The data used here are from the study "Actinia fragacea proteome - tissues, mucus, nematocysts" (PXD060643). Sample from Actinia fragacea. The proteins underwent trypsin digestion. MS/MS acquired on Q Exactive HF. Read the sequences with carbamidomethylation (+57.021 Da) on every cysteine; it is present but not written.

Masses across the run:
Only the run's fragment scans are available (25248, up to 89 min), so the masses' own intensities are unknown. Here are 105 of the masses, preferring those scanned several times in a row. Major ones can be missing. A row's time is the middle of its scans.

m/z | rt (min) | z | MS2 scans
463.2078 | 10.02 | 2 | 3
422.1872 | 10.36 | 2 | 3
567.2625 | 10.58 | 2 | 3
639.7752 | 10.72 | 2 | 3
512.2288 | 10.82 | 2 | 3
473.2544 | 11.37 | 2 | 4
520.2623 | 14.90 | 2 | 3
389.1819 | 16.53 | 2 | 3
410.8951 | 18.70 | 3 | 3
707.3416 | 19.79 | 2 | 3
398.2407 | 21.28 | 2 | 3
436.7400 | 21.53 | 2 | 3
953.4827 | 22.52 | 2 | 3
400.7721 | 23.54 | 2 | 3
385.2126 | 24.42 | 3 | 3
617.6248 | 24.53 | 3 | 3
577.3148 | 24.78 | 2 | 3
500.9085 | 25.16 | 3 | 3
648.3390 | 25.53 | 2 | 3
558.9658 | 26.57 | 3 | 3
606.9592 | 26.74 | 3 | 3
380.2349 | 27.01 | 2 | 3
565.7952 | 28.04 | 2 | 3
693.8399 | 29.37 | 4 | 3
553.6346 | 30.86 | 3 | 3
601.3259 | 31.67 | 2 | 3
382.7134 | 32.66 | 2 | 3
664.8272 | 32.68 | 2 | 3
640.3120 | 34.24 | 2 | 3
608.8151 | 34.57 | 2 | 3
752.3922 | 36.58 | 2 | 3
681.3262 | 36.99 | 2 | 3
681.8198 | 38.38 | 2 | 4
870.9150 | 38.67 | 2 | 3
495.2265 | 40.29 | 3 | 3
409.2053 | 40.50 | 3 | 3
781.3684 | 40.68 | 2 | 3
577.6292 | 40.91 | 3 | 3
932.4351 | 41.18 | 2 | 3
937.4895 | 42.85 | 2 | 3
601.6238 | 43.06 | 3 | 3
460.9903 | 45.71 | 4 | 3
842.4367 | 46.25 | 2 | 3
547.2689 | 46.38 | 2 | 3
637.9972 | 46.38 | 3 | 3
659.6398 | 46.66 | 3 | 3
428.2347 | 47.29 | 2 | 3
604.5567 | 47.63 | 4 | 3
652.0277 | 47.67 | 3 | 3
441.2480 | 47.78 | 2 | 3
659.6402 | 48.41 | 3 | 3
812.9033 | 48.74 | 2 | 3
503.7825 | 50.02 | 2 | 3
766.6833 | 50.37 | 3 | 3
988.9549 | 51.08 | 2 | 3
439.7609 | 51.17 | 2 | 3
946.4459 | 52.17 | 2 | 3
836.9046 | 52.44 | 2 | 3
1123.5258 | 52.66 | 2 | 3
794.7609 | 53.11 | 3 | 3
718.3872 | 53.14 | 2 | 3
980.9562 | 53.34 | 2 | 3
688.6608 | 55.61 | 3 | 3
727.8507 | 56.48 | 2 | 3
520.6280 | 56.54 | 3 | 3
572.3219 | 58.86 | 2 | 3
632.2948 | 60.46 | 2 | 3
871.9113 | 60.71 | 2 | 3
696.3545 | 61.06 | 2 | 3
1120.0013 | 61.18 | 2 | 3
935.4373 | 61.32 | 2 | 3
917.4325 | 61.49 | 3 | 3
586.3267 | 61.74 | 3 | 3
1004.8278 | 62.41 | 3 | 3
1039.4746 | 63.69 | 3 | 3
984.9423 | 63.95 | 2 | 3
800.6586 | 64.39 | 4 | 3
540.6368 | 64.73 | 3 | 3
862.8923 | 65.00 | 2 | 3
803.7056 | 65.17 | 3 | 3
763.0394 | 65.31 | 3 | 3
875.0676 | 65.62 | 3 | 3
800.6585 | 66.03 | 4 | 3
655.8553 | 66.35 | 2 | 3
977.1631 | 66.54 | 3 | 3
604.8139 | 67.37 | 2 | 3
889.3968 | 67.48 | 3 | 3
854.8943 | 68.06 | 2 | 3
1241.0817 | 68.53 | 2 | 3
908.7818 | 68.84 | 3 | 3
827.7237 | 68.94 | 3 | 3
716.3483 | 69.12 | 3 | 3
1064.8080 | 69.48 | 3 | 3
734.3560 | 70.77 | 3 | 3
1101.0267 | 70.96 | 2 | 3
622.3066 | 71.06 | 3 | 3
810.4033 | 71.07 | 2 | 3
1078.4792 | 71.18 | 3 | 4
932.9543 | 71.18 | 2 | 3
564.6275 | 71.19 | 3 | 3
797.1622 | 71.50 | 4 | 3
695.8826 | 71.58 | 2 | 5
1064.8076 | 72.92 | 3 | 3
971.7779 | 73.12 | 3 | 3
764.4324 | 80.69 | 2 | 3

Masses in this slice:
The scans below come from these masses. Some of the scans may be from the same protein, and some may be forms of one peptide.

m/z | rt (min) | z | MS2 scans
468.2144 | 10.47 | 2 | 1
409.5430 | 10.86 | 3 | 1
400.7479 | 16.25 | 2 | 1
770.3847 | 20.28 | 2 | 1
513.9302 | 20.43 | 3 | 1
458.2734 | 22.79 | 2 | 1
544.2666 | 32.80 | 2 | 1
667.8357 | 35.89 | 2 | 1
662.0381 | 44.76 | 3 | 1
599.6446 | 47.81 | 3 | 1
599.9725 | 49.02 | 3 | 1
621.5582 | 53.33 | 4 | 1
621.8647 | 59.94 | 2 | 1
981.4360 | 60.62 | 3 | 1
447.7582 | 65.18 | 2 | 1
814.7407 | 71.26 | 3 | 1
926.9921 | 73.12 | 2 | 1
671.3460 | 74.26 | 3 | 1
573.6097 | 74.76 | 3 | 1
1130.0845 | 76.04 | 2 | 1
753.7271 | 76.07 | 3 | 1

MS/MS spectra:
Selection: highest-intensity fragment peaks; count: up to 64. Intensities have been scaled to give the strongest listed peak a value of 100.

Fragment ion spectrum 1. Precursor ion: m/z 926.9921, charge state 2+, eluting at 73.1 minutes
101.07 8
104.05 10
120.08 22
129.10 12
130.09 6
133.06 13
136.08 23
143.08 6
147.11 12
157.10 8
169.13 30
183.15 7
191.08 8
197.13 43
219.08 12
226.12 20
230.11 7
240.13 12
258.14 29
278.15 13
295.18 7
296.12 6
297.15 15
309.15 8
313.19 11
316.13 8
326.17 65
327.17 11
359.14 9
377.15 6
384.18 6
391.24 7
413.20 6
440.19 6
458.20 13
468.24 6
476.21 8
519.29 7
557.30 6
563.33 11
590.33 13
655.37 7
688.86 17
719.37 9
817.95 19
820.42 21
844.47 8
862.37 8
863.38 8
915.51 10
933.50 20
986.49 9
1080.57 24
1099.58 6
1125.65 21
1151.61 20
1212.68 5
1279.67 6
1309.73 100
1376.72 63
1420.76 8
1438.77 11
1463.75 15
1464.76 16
Candidates, best first:
1. SMPVEPSPLALQDLVEK, very high, 99%
Source protein: Protein transport protein Sec31A (LOC116289901, A0A6P8HC51, Actinia tenebrosa)
Peak identities:
101.07	imm. Q
104.05	imm. M
129.10	y1-H2O
130.09	y1-NH3
147.11	y1
191.08	a2
219.08	b2
258.14	y2-H2O
313.19	int ALQ
316.13	b3
326.17	int PVE
413.20	int VEPS
563.33	y10++
655.37	y12++
817.95	y15++
844.47	y7
915.51	y8
1125.65	y10
1212.68	y11
1309.73	y12
1420.76	y13-H2O
1438.77	y13

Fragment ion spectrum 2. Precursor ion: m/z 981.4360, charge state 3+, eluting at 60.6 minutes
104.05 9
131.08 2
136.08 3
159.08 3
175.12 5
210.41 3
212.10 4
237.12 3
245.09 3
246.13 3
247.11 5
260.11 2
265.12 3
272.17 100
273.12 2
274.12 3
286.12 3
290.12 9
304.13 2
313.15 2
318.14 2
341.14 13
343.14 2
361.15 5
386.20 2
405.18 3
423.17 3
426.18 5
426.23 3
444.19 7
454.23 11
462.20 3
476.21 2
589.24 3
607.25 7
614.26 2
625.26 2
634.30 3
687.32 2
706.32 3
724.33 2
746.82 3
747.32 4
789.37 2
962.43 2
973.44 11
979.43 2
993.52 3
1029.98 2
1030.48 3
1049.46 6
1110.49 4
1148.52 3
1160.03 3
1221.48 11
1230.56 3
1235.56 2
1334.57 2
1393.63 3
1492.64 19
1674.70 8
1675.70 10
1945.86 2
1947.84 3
Candidates, best first:
1. SAMATYVCLPNELPCSVSSSTHYDPR, high, 90%
Source protein: Uncharacterized protein LOC116288380 (LOC116288380, A0A6P8H6A4, Actinia tenebrosa)
Peak identities:
104.05	imm. M
131.08	a2
136.08	imm. Y
159.08	b2
175.12	y1
212.10	int PN
237.12	int TY-CO
246.13	int CL-CO
260.11	int VC
265.12	int TY
272.17	y2
274.12	int CL
286.12	int MAT-H2O
290.12	b3
304.13	int MAT
341.14	int PNE
343.14	b4-H2O
361.15	b4
423.17	int YVC
444.19	b5-H2O
454.23	int LPNE
462.20	b5
607.25	b6-H2O
625.26	b6
687.32	y5
706.32	b7-H2O
724.33	b7
746.82	y13++
962.43	y8
973.44	y17++
979.43	b9-H2O
1029.98	y18++
1030.48	y18++ isotope
1049.46	y9
1235.56	y11
1492.64	y13
1945.86	y17

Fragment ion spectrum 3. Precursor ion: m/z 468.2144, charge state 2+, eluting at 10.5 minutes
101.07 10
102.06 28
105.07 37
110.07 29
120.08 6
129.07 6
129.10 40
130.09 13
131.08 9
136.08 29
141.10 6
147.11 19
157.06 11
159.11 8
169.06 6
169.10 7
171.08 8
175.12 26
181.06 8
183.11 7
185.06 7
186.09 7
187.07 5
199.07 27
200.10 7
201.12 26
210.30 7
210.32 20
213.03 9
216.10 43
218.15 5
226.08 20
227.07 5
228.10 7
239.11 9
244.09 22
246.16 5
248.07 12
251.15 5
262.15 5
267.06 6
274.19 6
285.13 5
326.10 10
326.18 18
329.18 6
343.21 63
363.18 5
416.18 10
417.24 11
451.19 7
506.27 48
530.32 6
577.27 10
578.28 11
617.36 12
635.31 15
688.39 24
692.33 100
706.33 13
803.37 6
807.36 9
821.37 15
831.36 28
Candidates, best first:
1. NEGEYPAR, very high, 99%
Source protein: Cholesterol side-chain cleavage enzyme, mitochondrial (LOC116299173, A0A6P8I8V3, Actinia tenebrosa)
Peak identities:
102.06	imm. E
136.08	imm. Y
141.10	int PA-CO
169.06	int EG-H2O
169.10	int PA
175.12	y1
187.07	int EG
216.10	a2
226.08	b2-H2O
227.07	b2-NH3
244.09	b2
246.16	y2
326.18	y3-NH3
343.21	y3
506.27	y4
635.31	y5
692.33	y6
803.37	y7-H2O
821.37	y7

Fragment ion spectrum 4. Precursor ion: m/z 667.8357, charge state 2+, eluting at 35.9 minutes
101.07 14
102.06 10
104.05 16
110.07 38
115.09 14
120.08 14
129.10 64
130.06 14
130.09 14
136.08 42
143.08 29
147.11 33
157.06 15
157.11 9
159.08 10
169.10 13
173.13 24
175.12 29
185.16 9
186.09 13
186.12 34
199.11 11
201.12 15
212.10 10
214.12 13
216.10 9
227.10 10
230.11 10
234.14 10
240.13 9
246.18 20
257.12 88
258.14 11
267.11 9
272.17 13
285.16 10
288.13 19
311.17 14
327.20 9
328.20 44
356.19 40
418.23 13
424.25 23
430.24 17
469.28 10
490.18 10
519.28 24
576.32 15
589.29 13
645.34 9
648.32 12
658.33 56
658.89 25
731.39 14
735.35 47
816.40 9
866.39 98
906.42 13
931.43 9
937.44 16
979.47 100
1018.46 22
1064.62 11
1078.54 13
Candidates, best first:
1. AANVLMSETGDVK, very high, 99%
Source protein: non-specific serine/threonine protein kinase (LOC116289965, A0A6P8H8N5, Actinia tenebrosa)
Peak identities:
102.06	imm. E
104.05	imm. M
115.09	a2
129.10	y1-H2O
130.09	y1-NH3
143.08	b2
147.11	y1
159.08	int TG
186.09	int AN
186.12	int NV-CO
214.12	int NV
246.18	y2
257.12	b3
285.16	int ANV
327.20	int NVL
328.20	a4
356.19	b4
418.23	y4
469.28	b5
519.28	y5
648.32	y6
735.35	y7
866.39	y8
979.47	y9
1078.54	y10

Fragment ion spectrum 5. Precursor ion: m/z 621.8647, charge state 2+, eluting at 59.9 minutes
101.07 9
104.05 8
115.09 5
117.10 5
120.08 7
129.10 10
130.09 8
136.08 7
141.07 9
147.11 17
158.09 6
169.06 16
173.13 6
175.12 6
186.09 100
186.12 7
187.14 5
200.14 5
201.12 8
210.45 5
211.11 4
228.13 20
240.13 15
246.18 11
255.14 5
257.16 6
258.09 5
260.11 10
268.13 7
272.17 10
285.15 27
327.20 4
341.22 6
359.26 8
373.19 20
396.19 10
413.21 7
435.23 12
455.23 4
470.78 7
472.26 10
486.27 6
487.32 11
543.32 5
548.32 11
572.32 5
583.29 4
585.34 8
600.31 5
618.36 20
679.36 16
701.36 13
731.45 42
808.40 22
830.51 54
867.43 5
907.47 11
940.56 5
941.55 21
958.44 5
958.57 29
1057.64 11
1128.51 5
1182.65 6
Candidates, best first:
1. ANVQVLMQIVK, very high, 99%
Source protein: Uncharacterized protein LOC116288380 (LOC116288380, A0A6P8H6A4, Actinia tenebrosa)
Peak identities:
101.07	imm. Q
104.05	imm. M
129.10	y1-H2O
130.09	y1-NH3
147.11	y1
158.09	a2
169.06	b2-NH3
186.09	b2
200.14	int VQ-CO
228.13	int VQ
246.18	y2
257.16	a3
260.11	int MQ
268.13	b3-NH3
285.15	b3
327.20	int VQV
341.22	int QVL
359.26	y3
373.19	int LMQ
396.19	b4-NH3
413.21	b4
472.26	int QVLM
486.27	int LMQI
487.32	y4
618.36	y5
731.45	y6
830.51	y7
867.43	b8-NH3
941.55	y8-NH3
958.57	y8
1057.64	y9

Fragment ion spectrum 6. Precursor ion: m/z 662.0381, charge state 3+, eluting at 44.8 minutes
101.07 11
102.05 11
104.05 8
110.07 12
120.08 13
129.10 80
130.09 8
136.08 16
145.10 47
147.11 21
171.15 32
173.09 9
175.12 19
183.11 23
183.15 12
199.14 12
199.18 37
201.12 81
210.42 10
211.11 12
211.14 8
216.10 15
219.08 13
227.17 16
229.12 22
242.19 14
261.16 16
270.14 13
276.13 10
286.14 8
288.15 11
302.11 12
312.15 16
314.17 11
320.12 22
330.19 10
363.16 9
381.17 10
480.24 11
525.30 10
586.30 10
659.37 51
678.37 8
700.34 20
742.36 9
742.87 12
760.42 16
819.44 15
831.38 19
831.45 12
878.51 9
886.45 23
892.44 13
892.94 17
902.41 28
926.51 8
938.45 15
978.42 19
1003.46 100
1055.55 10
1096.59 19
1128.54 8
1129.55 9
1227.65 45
Candidates, best first:
1. EVTSVLKPGEIATPSTINK, high, 90%
Source protein: Cholesterol side-chain cleavage enzyme, mitochondrial (LOC116299173, A0A6P8I8V3, Actinia tenebrosa)
Peak identities:
102.05	a1
129.10	y1-H2O
130.09	y1-NH3
147.11	y1
201.12	a2
211.11	b2-H2O
229.12	b2
261.16	y2
270.14	int ATP
286.14	int TPS
288.15	int VTS
312.15	b3-H2O
314.17	int EIA
330.19	y6++
659.37	y6
678.37	y13++
760.42	y7
831.45	y8
1227.65	y12

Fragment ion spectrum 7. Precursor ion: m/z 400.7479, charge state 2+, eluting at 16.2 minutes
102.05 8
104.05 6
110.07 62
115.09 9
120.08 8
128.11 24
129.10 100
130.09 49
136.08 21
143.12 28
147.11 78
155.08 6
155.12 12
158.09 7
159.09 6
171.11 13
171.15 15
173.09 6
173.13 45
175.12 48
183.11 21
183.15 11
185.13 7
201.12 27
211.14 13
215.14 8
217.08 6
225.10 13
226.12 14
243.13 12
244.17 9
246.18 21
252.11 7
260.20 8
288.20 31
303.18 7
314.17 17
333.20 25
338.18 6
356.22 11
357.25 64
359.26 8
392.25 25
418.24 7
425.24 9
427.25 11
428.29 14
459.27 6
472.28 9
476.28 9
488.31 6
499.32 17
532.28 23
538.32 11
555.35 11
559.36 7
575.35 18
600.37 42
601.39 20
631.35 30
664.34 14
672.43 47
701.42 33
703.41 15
Candidates, best first:
1. VTTAAPLK, very high, 99%
Source protein: Protein transport protein Sec31A (LOC116289901, A0A6P8HC51, Actinia tenebrosa)
Peak identities:
129.10	y1-H2O
130.09	y1-NH3
147.11	y1
173.13	a2
183.11	b2-H2O
201.12	b2
260.20	y2
357.25	y3
428.29	y4
499.32	y5
600.37	y6
701.42	y7
Likely co-fragmented peptide: KALELVK (2+), giving y2 246.18, y3 359.26, y4 488.31, b5 555.35, y5 601.39, y6 672.43

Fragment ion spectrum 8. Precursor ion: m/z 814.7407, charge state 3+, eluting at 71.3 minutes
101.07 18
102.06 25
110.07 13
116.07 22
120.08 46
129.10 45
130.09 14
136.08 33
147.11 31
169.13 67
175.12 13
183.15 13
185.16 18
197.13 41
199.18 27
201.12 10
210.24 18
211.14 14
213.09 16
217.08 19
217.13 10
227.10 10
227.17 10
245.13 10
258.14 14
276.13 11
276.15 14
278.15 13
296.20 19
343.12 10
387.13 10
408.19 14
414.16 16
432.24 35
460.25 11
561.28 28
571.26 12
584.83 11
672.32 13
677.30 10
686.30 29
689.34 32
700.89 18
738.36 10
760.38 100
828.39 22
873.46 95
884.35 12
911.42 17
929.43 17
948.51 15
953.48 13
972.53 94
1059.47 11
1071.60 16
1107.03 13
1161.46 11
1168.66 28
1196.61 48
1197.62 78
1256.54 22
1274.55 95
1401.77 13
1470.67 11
Candidates, best first:
1. IPFYGSYTETDPVVIAQEGVEK, very high, 99%
Source protein: Signal recognition particle 54 kDa protein (LOC116307628, A0A6P8JAB2, Actinia tenebrosa)
Peak identities:
101.07	imm. Q
102.06	imm. E
120.08	imm. F
129.10	y1-H2O
130.09	y1-NH3
136.08	imm. Y
147.11	y1
169.13	int PV-CO
183.15	a2
197.13	int PV
211.14	b2
213.09	int DP
217.08	int TD
217.13	int PF-CO
245.13	int PF
258.14	y2-H2O
276.15	y2
296.20	int PVV
408.19	int PFY
432.24	y4
561.28	y5
584.83	y11++
672.32	y6-NH3
689.34	y6
760.38	y7
828.39	b7
873.46	y8
911.42	b8-H2O
929.43	b8
972.53	y9
1071.60	y10
1168.66	y11
1256.54	b11-H2O
1274.55	b11
1470.67	b13

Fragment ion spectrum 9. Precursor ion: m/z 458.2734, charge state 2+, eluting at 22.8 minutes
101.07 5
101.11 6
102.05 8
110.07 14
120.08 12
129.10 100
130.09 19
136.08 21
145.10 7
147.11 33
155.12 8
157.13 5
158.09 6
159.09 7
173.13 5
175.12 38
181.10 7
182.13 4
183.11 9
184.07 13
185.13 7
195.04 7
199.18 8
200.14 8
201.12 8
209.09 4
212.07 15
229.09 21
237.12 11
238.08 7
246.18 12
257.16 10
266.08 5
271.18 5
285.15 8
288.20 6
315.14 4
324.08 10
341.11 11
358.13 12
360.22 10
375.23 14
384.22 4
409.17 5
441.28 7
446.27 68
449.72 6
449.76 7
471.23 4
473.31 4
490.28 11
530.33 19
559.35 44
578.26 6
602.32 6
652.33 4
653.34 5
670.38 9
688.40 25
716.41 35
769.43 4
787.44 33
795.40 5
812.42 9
Candidates, best first: unassigned

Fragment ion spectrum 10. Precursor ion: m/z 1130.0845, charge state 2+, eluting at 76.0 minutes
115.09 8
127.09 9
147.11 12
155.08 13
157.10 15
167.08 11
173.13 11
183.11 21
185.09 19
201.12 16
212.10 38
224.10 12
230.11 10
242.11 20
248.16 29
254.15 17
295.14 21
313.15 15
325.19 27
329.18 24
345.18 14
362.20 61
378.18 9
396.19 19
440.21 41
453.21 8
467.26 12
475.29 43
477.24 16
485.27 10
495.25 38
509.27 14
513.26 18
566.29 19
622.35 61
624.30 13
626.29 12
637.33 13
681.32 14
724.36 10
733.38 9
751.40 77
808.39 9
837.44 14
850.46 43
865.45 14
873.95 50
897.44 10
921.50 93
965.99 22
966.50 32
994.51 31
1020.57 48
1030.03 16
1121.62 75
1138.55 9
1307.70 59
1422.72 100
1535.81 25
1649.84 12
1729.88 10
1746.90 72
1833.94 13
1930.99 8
Candidates, best first:
1. VTAGPSPNIDWTVAVEFLNTK, very high, 99%
Source protein: Uncharacterized protein LOC116288380 (LOC116288380, A0A6P8H6A4, Actinia tenebrosa)
Peak identities:
127.09	int GP-CO
147.11	y1
155.08	int GP
157.10	int PS-CO
167.08	int PS-H2O
173.13	a2
183.11	b2-H2O
185.09	int PS
201.12	b2
212.10	int PN
224.10	int GPS-H2O
230.11	int TAG
242.11	int GPS
248.16	y2
254.15	b3-H2O
313.15	int AGPS
325.19	int PNI
329.18	b4
345.18	y3-NH3
362.20	y3
396.19	int PSPN
440.21	int PNID
475.29	y4
485.27	a6
495.25	b6-H2O
509.27	int PSPNI
513.26	b6
622.35	y5
624.30	int PSPNID
626.29	int PNIDW
724.36	b8
733.38	y6-H2O
751.40	y6
837.44	b9
850.46	y7
865.45	y15-NH3++
873.95	y15++
921.50	y8
965.99	y17++
966.50	y17++ isotope
994.51	y18++
1020.57	y9
1030.03	y19++
1121.62	y10
1138.55	b11
1307.70	y11
1422.72	y12
1535.81	y13
1649.84	y14
1729.88	y15-NH3
1746.90	y15
1833.94	y16
1930.99	y17

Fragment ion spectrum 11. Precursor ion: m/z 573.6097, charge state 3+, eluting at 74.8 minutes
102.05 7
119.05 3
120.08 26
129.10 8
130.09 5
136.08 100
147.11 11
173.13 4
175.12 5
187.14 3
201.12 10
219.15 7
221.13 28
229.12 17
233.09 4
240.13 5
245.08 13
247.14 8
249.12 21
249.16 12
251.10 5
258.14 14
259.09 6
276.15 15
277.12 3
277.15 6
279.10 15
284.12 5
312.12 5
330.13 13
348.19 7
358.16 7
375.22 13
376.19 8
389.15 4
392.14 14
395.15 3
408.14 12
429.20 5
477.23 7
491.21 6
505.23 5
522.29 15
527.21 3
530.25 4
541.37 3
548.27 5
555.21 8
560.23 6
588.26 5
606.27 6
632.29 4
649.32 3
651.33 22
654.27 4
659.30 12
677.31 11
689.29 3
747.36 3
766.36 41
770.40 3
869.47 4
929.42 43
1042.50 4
Candidates, best first:
1. TFVEEAIYDEFVEK, very high, 99%
Source protein: Aldehyde dehydrogenase, mitochondrial-like (LOC116289167, A0A6P8H691, Actinia tenebrosa)
Peak identities:
102.05	imm. E
120.08	imm. F
129.10	y1-H2O
130.09	y1-NH3
136.08	imm. Y
147.11	y1
201.12	int VE-CO
219.15	int FV-CO
221.13	a2
229.12	int VE
245.08	int DE
247.14	int FV
249.12	b2
249.16	int IY-CO
251.10	int YD-CO
258.14	y2-H2O
259.09	int EE
276.15	y2
277.12	int EF
277.15	int IY
279.10	int YD
312.12	int EEA-H2O
330.13	int EEA
348.19	b3
358.16	int VEE
375.22	y3
376.19	int FVE
392.14	int DEF
408.14	int YDE
429.20	int VEEA
477.23	b4
491.21	int DEFV
505.23	int FVEE
522.29	y4
548.27	y9-H2O++
555.21	int YDEF
588.26	b5-H2O
606.27	b5
649.32	a6
651.33	y5
659.30	b6-H2O
677.31	b6
766.36	y6
929.42	y7
1042.50	y8

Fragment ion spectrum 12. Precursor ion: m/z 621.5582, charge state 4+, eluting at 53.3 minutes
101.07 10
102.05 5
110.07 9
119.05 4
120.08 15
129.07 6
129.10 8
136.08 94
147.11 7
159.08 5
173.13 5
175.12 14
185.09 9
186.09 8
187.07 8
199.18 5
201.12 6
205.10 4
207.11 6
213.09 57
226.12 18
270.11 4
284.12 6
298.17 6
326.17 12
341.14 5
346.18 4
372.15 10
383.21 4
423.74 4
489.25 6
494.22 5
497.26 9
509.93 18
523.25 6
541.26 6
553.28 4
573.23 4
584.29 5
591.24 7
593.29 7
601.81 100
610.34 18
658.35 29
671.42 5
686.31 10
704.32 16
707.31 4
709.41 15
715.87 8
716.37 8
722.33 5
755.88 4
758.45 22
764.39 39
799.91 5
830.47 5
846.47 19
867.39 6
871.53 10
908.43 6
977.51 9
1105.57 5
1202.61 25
Candidates, best first: no reliable match

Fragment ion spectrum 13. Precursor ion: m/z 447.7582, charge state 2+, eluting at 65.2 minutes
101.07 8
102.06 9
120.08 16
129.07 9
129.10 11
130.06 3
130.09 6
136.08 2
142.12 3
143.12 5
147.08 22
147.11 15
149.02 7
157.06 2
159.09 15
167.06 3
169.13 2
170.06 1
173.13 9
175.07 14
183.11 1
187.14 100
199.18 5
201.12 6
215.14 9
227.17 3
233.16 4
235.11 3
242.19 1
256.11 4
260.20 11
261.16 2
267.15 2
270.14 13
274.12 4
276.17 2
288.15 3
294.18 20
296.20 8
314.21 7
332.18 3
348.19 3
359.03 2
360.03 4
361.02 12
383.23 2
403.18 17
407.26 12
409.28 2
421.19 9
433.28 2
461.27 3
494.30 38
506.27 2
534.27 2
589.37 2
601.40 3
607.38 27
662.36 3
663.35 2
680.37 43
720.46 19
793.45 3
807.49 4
Candidates, best first:
1. TLWSFLK, very high, 99%
Source protein: Protein transport protein Sec31A (LOC116289901, A0A6P8HC51, Actinia tenebrosa)
Peak identities:
120.08	imm. F
129.10	y1-H2O
130.09	y1-NH3
147.11	y1
159.09	imm. W
187.14	a2
215.14	b2
233.16	int FL-CO
235.11	int SF
242.19	y2-H2O
256.11	int WS-H2O
260.20	y2
261.16	int FL
274.12	int WS
332.18	y5-NH3++
348.19	int SFL
403.18	int WSF-H2O
407.26	y3
421.19	int WSF
494.30	y4
534.27	int LWSF
662.36	y5-H2O
663.35	y5-NH3
680.37	y5
793.45	y6

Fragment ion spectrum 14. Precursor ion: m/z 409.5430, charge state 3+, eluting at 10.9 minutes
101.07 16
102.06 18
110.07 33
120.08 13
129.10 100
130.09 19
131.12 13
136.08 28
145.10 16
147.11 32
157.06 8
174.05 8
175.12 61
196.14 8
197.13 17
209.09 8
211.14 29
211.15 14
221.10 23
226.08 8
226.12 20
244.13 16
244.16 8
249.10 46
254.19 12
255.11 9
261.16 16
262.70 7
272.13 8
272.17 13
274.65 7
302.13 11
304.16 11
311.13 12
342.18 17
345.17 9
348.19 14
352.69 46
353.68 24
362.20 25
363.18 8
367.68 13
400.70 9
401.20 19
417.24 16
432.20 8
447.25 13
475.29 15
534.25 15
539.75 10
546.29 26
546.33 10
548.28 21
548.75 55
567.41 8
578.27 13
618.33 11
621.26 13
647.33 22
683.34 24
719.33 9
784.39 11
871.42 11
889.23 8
Candidates, best first:
1. IQNSTHELER, very high, 99%
Source protein: Protein transport protein Sec31A (LOC116289901, A0A6P8HC51, Actinia tenebrosa)
Peak identities:
101.07	imm. Q
102.06	imm. E
110.07	imm. H
175.12	y1
304.16	y2
342.18	y5++
417.24	y3
546.29	y4
548.75	y9-NH3++
683.34	y5
784.39	y6
871.42	y7

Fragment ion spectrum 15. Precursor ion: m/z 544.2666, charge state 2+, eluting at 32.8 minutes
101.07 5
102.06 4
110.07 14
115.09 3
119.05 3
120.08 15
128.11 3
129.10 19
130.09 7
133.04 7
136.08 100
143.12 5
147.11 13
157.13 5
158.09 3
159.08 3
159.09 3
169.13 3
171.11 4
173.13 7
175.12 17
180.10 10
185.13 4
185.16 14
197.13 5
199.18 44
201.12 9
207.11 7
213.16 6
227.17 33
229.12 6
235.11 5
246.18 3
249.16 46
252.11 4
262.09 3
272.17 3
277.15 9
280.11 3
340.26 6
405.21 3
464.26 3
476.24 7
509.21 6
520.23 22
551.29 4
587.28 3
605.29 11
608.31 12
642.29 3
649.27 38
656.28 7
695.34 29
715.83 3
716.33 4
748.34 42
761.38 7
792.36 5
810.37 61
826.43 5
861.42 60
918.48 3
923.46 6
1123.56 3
Candidates, best first: no confident match
Part of the spectrum fits: LIIVEGCQR (2+), giving y1 175.12, b2 227.17, b3 340.26, y4 520.23, y5 649.27, y6 748.34, y7 861.42

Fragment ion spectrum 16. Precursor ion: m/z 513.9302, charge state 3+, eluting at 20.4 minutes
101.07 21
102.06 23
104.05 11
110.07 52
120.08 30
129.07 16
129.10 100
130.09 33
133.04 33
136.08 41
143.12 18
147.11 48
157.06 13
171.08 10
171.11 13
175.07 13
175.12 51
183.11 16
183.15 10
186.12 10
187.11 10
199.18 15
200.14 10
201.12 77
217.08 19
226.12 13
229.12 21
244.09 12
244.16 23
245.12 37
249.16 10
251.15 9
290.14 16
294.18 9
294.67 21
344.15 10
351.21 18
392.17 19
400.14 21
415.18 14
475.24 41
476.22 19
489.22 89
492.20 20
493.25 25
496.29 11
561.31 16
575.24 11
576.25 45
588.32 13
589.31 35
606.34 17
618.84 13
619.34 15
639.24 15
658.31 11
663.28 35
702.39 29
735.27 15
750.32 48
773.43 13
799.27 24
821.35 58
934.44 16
Candidates, best first:
1. QVQHILASSSPCGR, very high, 99%
Source protein: Protein transport protein Sec31A (LOC116289901, A0A6P8HC51, Actinia tenebrosa)
Peak identities:
101.07	a1
110.07	imm. H
133.04	imm. C(cam)
157.06	int SS-H2O
175.07	int SS
175.12	y1
200.14	a2
245.12	y4++
251.15	int HI
294.67	b5-H2O++
351.21	b6-H2O++
392.17	y3
475.24	b4-H2O
476.22	b4-NH3
489.22	y4
493.25	b4
576.25	y5
588.32	b5-H2O
589.31	b5-NH3
606.34	b5
663.28	y6
702.39	b6-NH3
750.32	y7
773.43	b7-NH3
821.35	y8
934.44	y9

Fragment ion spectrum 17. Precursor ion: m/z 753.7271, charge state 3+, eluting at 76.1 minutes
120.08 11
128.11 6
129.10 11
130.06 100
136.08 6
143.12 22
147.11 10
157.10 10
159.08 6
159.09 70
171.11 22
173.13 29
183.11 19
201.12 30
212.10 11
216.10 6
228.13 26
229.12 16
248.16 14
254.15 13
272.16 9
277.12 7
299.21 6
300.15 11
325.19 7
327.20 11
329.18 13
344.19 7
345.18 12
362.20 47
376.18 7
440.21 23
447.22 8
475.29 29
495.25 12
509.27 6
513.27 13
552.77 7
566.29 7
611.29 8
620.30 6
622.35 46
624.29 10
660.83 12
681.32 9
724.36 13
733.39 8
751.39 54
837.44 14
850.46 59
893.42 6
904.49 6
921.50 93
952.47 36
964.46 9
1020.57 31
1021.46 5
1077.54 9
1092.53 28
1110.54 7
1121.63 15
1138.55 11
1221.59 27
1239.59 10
The same neutral mass as scan 10, at another charge and at about the same time. Recurring here: that scan's y3, y4, y5, y6, y7, y8, y9 and y10.
Candidates, best first:
1. VTAGPSPNIDWTVAVEFLNTK, very high, 99%
Source protein: Uncharacterized protein LOC116288380 (LOC116288380, A0A6P8H6A4, Actinia tenebrosa)
Peak identities:
120.08	imm. F
129.10	y1-H2O
143.12	int VA-CO
147.11	y1
159.09	imm. W
171.11	int VA
173.13	a2
183.11	b2-H2O
201.12	b2
212.10	int PN
216.10	int NT
228.13	int NI
229.12	int ID
248.16	y2
254.15	b3-H2O
272.16	b3
277.12	int EF
300.15	int AVE
325.19	int PNI
329.18	b4
344.19	y3-H2O
345.18	y3-NH3
362.20	y3
376.18	int VEF
440.21	int PNID
447.22	int AVEF
475.29	y4
495.25	b6-H2O
509.27	int PSPNI
513.27	b6
622.35	y5
624.29	int PSPNID
724.36	b8
733.39	y6-H2O
751.39	y6
837.44	b9
850.46	y7
921.50	y8
952.47	b10
1020.57	y9
1121.63	y10
1138.55	b11
1221.59	b12-H2O
1239.59	b12

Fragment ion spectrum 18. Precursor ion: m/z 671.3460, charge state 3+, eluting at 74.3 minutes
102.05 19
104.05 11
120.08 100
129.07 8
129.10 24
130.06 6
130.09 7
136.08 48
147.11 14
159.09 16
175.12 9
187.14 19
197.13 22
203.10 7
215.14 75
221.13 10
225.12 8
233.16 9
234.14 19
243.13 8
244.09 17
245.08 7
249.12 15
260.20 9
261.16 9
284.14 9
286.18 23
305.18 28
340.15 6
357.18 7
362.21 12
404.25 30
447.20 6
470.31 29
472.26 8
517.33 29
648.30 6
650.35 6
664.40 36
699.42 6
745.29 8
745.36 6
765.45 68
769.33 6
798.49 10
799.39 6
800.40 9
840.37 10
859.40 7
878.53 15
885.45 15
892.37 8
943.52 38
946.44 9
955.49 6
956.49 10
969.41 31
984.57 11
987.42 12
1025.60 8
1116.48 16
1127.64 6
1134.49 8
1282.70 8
Candidates, best first:
1. EIDEDKGAEFLTFIVASK, very high, 99%
Source protein: Cholesterol side-chain cleavage enzyme, mitochondrial (LOC116299173, A0A6P8I8V3, Actinia tenebrosa)
Peak identities:
102.05	a1
120.08	imm. F
129.07	int GA
129.10	y1-H2O
130.09	y1-NH3
147.11	y1
215.14	a2
221.13	int TF-CO
225.12	b2-H2O
233.16	int FL-CO
234.14	y2
243.13	b2
245.08	int DE
249.12	int TF
261.16	int FL
305.18	y3
340.15	b3-H2O
362.21	int FLT
404.25	y4
517.33	y5
664.40	y6
765.45	y7
769.33	b7-H2O
840.37	b8-H2O
878.53	y8
885.45	y16++
969.41	b9-H2O
987.42	b9
1025.60	y9
1116.48	b10-H2O
1134.49	b10
1282.70	y12

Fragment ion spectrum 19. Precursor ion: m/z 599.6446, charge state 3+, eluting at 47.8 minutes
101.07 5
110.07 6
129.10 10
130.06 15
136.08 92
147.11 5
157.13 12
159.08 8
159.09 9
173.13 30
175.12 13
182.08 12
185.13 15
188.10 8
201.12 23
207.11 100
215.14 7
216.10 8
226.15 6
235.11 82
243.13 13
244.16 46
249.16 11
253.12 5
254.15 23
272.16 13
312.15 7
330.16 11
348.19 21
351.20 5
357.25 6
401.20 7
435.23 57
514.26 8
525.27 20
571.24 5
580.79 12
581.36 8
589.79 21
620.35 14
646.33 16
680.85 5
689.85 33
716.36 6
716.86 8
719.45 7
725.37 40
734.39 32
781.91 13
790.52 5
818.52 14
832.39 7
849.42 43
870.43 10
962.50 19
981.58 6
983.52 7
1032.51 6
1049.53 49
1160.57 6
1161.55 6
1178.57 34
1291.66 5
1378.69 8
Candidates, best first:
1. AYIASLESLDNGKPYR, very high, 99%
Source protein: Aldehyde dehydrogenase, mitochondrial-like (LOC116289167, A0A6P8H691, Actinia tenebrosa)
Peak identities:
136.08	imm. Y
157.13	int IA-CO
159.08	int AS
173.13	int SL-CO
175.12	y1
185.13	int IA
201.12	int SL
207.11	a2
215.14	int LE-CO
226.15	int KP
235.11	b2
243.13	int LE
254.15	int IAS-H2O
272.16	int IAS
312.15	int SLE-H2O
330.16	int SLE
348.19	b3
401.20	int ASLE
435.23	y3
525.27	y9++
580.79	y10-H2O++
589.79	y10++
620.35	y5
646.33	y11++
680.85	y12-H2O++
689.85	y12++
716.36	y13-H2O++
716.86	y13-NH3++
725.37	y13++
734.39	y6
781.91	y14++
832.39	y7-NH3
849.42	y7
962.50	y8
1032.51	y9-NH3
1049.53	y9
1161.55	y10-NH3
1178.57	y10
1291.66	y11
1378.69	y12

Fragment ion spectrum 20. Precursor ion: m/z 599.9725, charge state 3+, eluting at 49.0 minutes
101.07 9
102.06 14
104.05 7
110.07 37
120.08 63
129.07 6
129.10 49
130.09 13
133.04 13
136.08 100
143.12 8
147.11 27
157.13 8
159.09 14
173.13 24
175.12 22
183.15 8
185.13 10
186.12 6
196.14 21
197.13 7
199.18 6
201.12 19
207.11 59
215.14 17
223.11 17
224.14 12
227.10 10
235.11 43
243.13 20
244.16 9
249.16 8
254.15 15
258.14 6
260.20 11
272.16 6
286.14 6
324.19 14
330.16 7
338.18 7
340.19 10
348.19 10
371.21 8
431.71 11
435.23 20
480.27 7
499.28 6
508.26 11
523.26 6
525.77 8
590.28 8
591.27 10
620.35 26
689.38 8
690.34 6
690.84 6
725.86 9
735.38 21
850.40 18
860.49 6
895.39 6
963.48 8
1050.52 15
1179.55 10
Relative to scan 19, the neutral mass is about 0.98 Da heavier. The peaks in common include that scan's b2, b3, y1, y3 and y5. Moved by the same mass, divided by the ion's charge: scan 19's y6 to 735.38, y7 to 850.40, y8 to 963.48, y9 to 1050.52, y9++ to 525.77.
Candidates, best first:
1. AYIASLESLDN[Deamidated]GKPYR, very high, 99%
Source protein: Aldehyde dehydrogenase, mitochondrial-like (LOC116289167, A0A6P8H691, Actinia tenebrosa)
Peak identities:
102.06	imm. E
136.08	imm. Y
175.12	y1
207.11	a2
235.11	b2
254.15	int IAS-H2O
272.16	int IAS
330.16	int SLE
338.18	y2
348.19	b3
435.23	y3
525.77	y9++
590.28	y10++
620.35	y5
690.34	y12++
690.84	y12++ isotope
725.86	y13++
735.38	y6
850.40	y7
963.48	y8
1050.52	y9
1179.55	y10

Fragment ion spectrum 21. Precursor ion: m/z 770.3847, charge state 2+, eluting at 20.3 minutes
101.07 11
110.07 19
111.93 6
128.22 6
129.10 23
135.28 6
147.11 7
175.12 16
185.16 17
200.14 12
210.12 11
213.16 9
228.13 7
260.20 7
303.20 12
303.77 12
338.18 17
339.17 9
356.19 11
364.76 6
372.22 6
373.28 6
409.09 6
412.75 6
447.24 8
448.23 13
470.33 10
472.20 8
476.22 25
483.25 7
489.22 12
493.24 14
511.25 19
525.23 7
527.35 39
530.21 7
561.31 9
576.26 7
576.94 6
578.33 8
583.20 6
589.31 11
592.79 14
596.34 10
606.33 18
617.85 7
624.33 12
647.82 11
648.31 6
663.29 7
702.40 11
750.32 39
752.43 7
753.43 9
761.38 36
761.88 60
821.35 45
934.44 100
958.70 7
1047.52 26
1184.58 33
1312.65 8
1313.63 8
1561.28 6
Same neutral mass as scan 16, in a different charge state and at about the same time. Recurring here: that scan's b5, y1, y4, y5, y6, y7, y8 and y9.
Candidates, best first:
1. QVQHILASSSPCGR, high, 90%
Source protein: Protein transport protein Sec31A (LOC116289901, A0A6P8HC51, Actinia tenebrosa)
Peak identities:
101.07	a1
110.07	imm. H
175.12	y1
200.14	a2
210.12	b2-H2O
228.13	b2
338.18	b3-H2O
339.17	b3-NH3
356.19	b3
472.20	y4-NH3
476.22	b4-NH3
489.22	y4
493.24	b4
576.26	y5
589.31	b5-NH3
592.79	y11++
606.33	b5
647.82	y12-H2O++
648.31	y12-NH3++
663.29	y6
702.40	b6-NH3
750.32	y7
761.38	precursor-H2O++
761.88	precursor-NH3++
821.35	y8
934.44	y9
1047.52	y10
1184.58	y11

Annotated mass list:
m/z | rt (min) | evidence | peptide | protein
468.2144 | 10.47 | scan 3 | NEGEYPAR | Cholesterol side-chain cleavage enzyme, mitochondrial (A0A6P8I8V3)
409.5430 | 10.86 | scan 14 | IQNSTHELER | Protein transport protein Sec31A (A0A6P8HC51)
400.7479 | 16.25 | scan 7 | VTTAAPLK | Protein transport protein Sec31A (A0A6P8HC51)
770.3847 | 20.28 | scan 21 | QVQHILASSSPCGR | Protein transport protein Sec31A (A0A6P8HC51)
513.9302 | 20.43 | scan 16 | QVQHILASSSPCGR | Protein transport protein Sec31A (A0A6P8HC51)
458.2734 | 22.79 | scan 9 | unassigned | -
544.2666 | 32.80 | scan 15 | unassigned | -
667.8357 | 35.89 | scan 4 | AANVLMSETGDVK | non-specific serine/threonine protein kinase (A0A6P8H8N5)
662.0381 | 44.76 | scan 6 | EVTSVLKPGEIATPSTINK | Cholesterol side-chain cleavage enzyme, mitochondrial (A0A6P8I8V3)
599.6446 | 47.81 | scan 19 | AYIASLESLDNGKPYR | Aldehyde dehydrogenase, mitochondrial-like (A0A6P8H691)
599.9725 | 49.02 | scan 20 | AYIASLESLDN[Deamidated]GKPYR | Aldehyde dehydrogenase, mitochondrial-like (A0A6P8H691)
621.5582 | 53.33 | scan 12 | unassigned | -
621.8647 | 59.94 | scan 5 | ANVQVLMQIVK | Uncharacterized protein LOC116288380 (A0A6P8H6A4)
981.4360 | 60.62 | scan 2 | SAMATYVCLPNELPCSVSSSTHYDPR | Uncharacterized protein LOC116288380 (A0A6P8H6A4)
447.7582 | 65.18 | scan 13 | TLWSFLK | Protein transport protein Sec31A (A0A6P8HC51)
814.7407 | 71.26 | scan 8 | IPFYGSYTETDPVVIAQEGVEK | Signal recognition particle 54 kDa protein (A0A6P8JAB2)
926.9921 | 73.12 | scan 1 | SMPVEPSPLALQDLVEK | Protein transport protein Sec31A (A0A6P8HC51)
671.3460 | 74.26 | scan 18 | EIDEDKGAEFLTFIVASK | Cholesterol side-chain cleavage enzyme, mitochondrial (A0A6P8I8V3)
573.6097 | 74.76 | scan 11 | TFVEEAIYDEFVEK | Aldehyde dehydrogenase, mitochondrial-like (A0A6P8H691)
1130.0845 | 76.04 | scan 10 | VTAGPSPNIDWTVAVEFLNTK | Uncharacterized protein LOC116288380 (A0A6P8H6A4)
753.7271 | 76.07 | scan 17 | VTAGPSPNIDWTVAVEFLNTK | Uncharacterized protein LOC116288380 (A0A6P8H6A4)

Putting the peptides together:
- Scans 1, 7, 13, 14, 16 and 21: 5 peptides of Protein transport protein Sec31A (LOC116289901, A0A6P8HC51, Actinia tenebrosa). These scans cover residues 180-193, 377-384, 453-469 and 741-757 of its 1257 residues.
- Scans 2, 5, 10 and 17: 3 peptides of Uncharacterized protein LOC116288380 (LOC116288380, A0A6P8H6A4, Actinia tenebrosa). These scans cover residues 127-147, 173-183 and 225-250 of its 295 residues.
- Scans 3, 6 and 18: 3 peptides of Cholesterol side-chain cleavage enzyme, mitochondrial (LOC116299173, A0A6P8I8V3, Actinia tenebrosa). These scans cover residues 112-119, 293-310 and 356-374 of its 516 residues.
- Scans 11, 19 and 20: 2 peptides of Aldehyde dehydrogenase, mitochondrial-like (LOC116289167, A0A6P8H691, Actinia tenebrosa). These scans cover residues 124-139 and 332-345 of its 524 residues.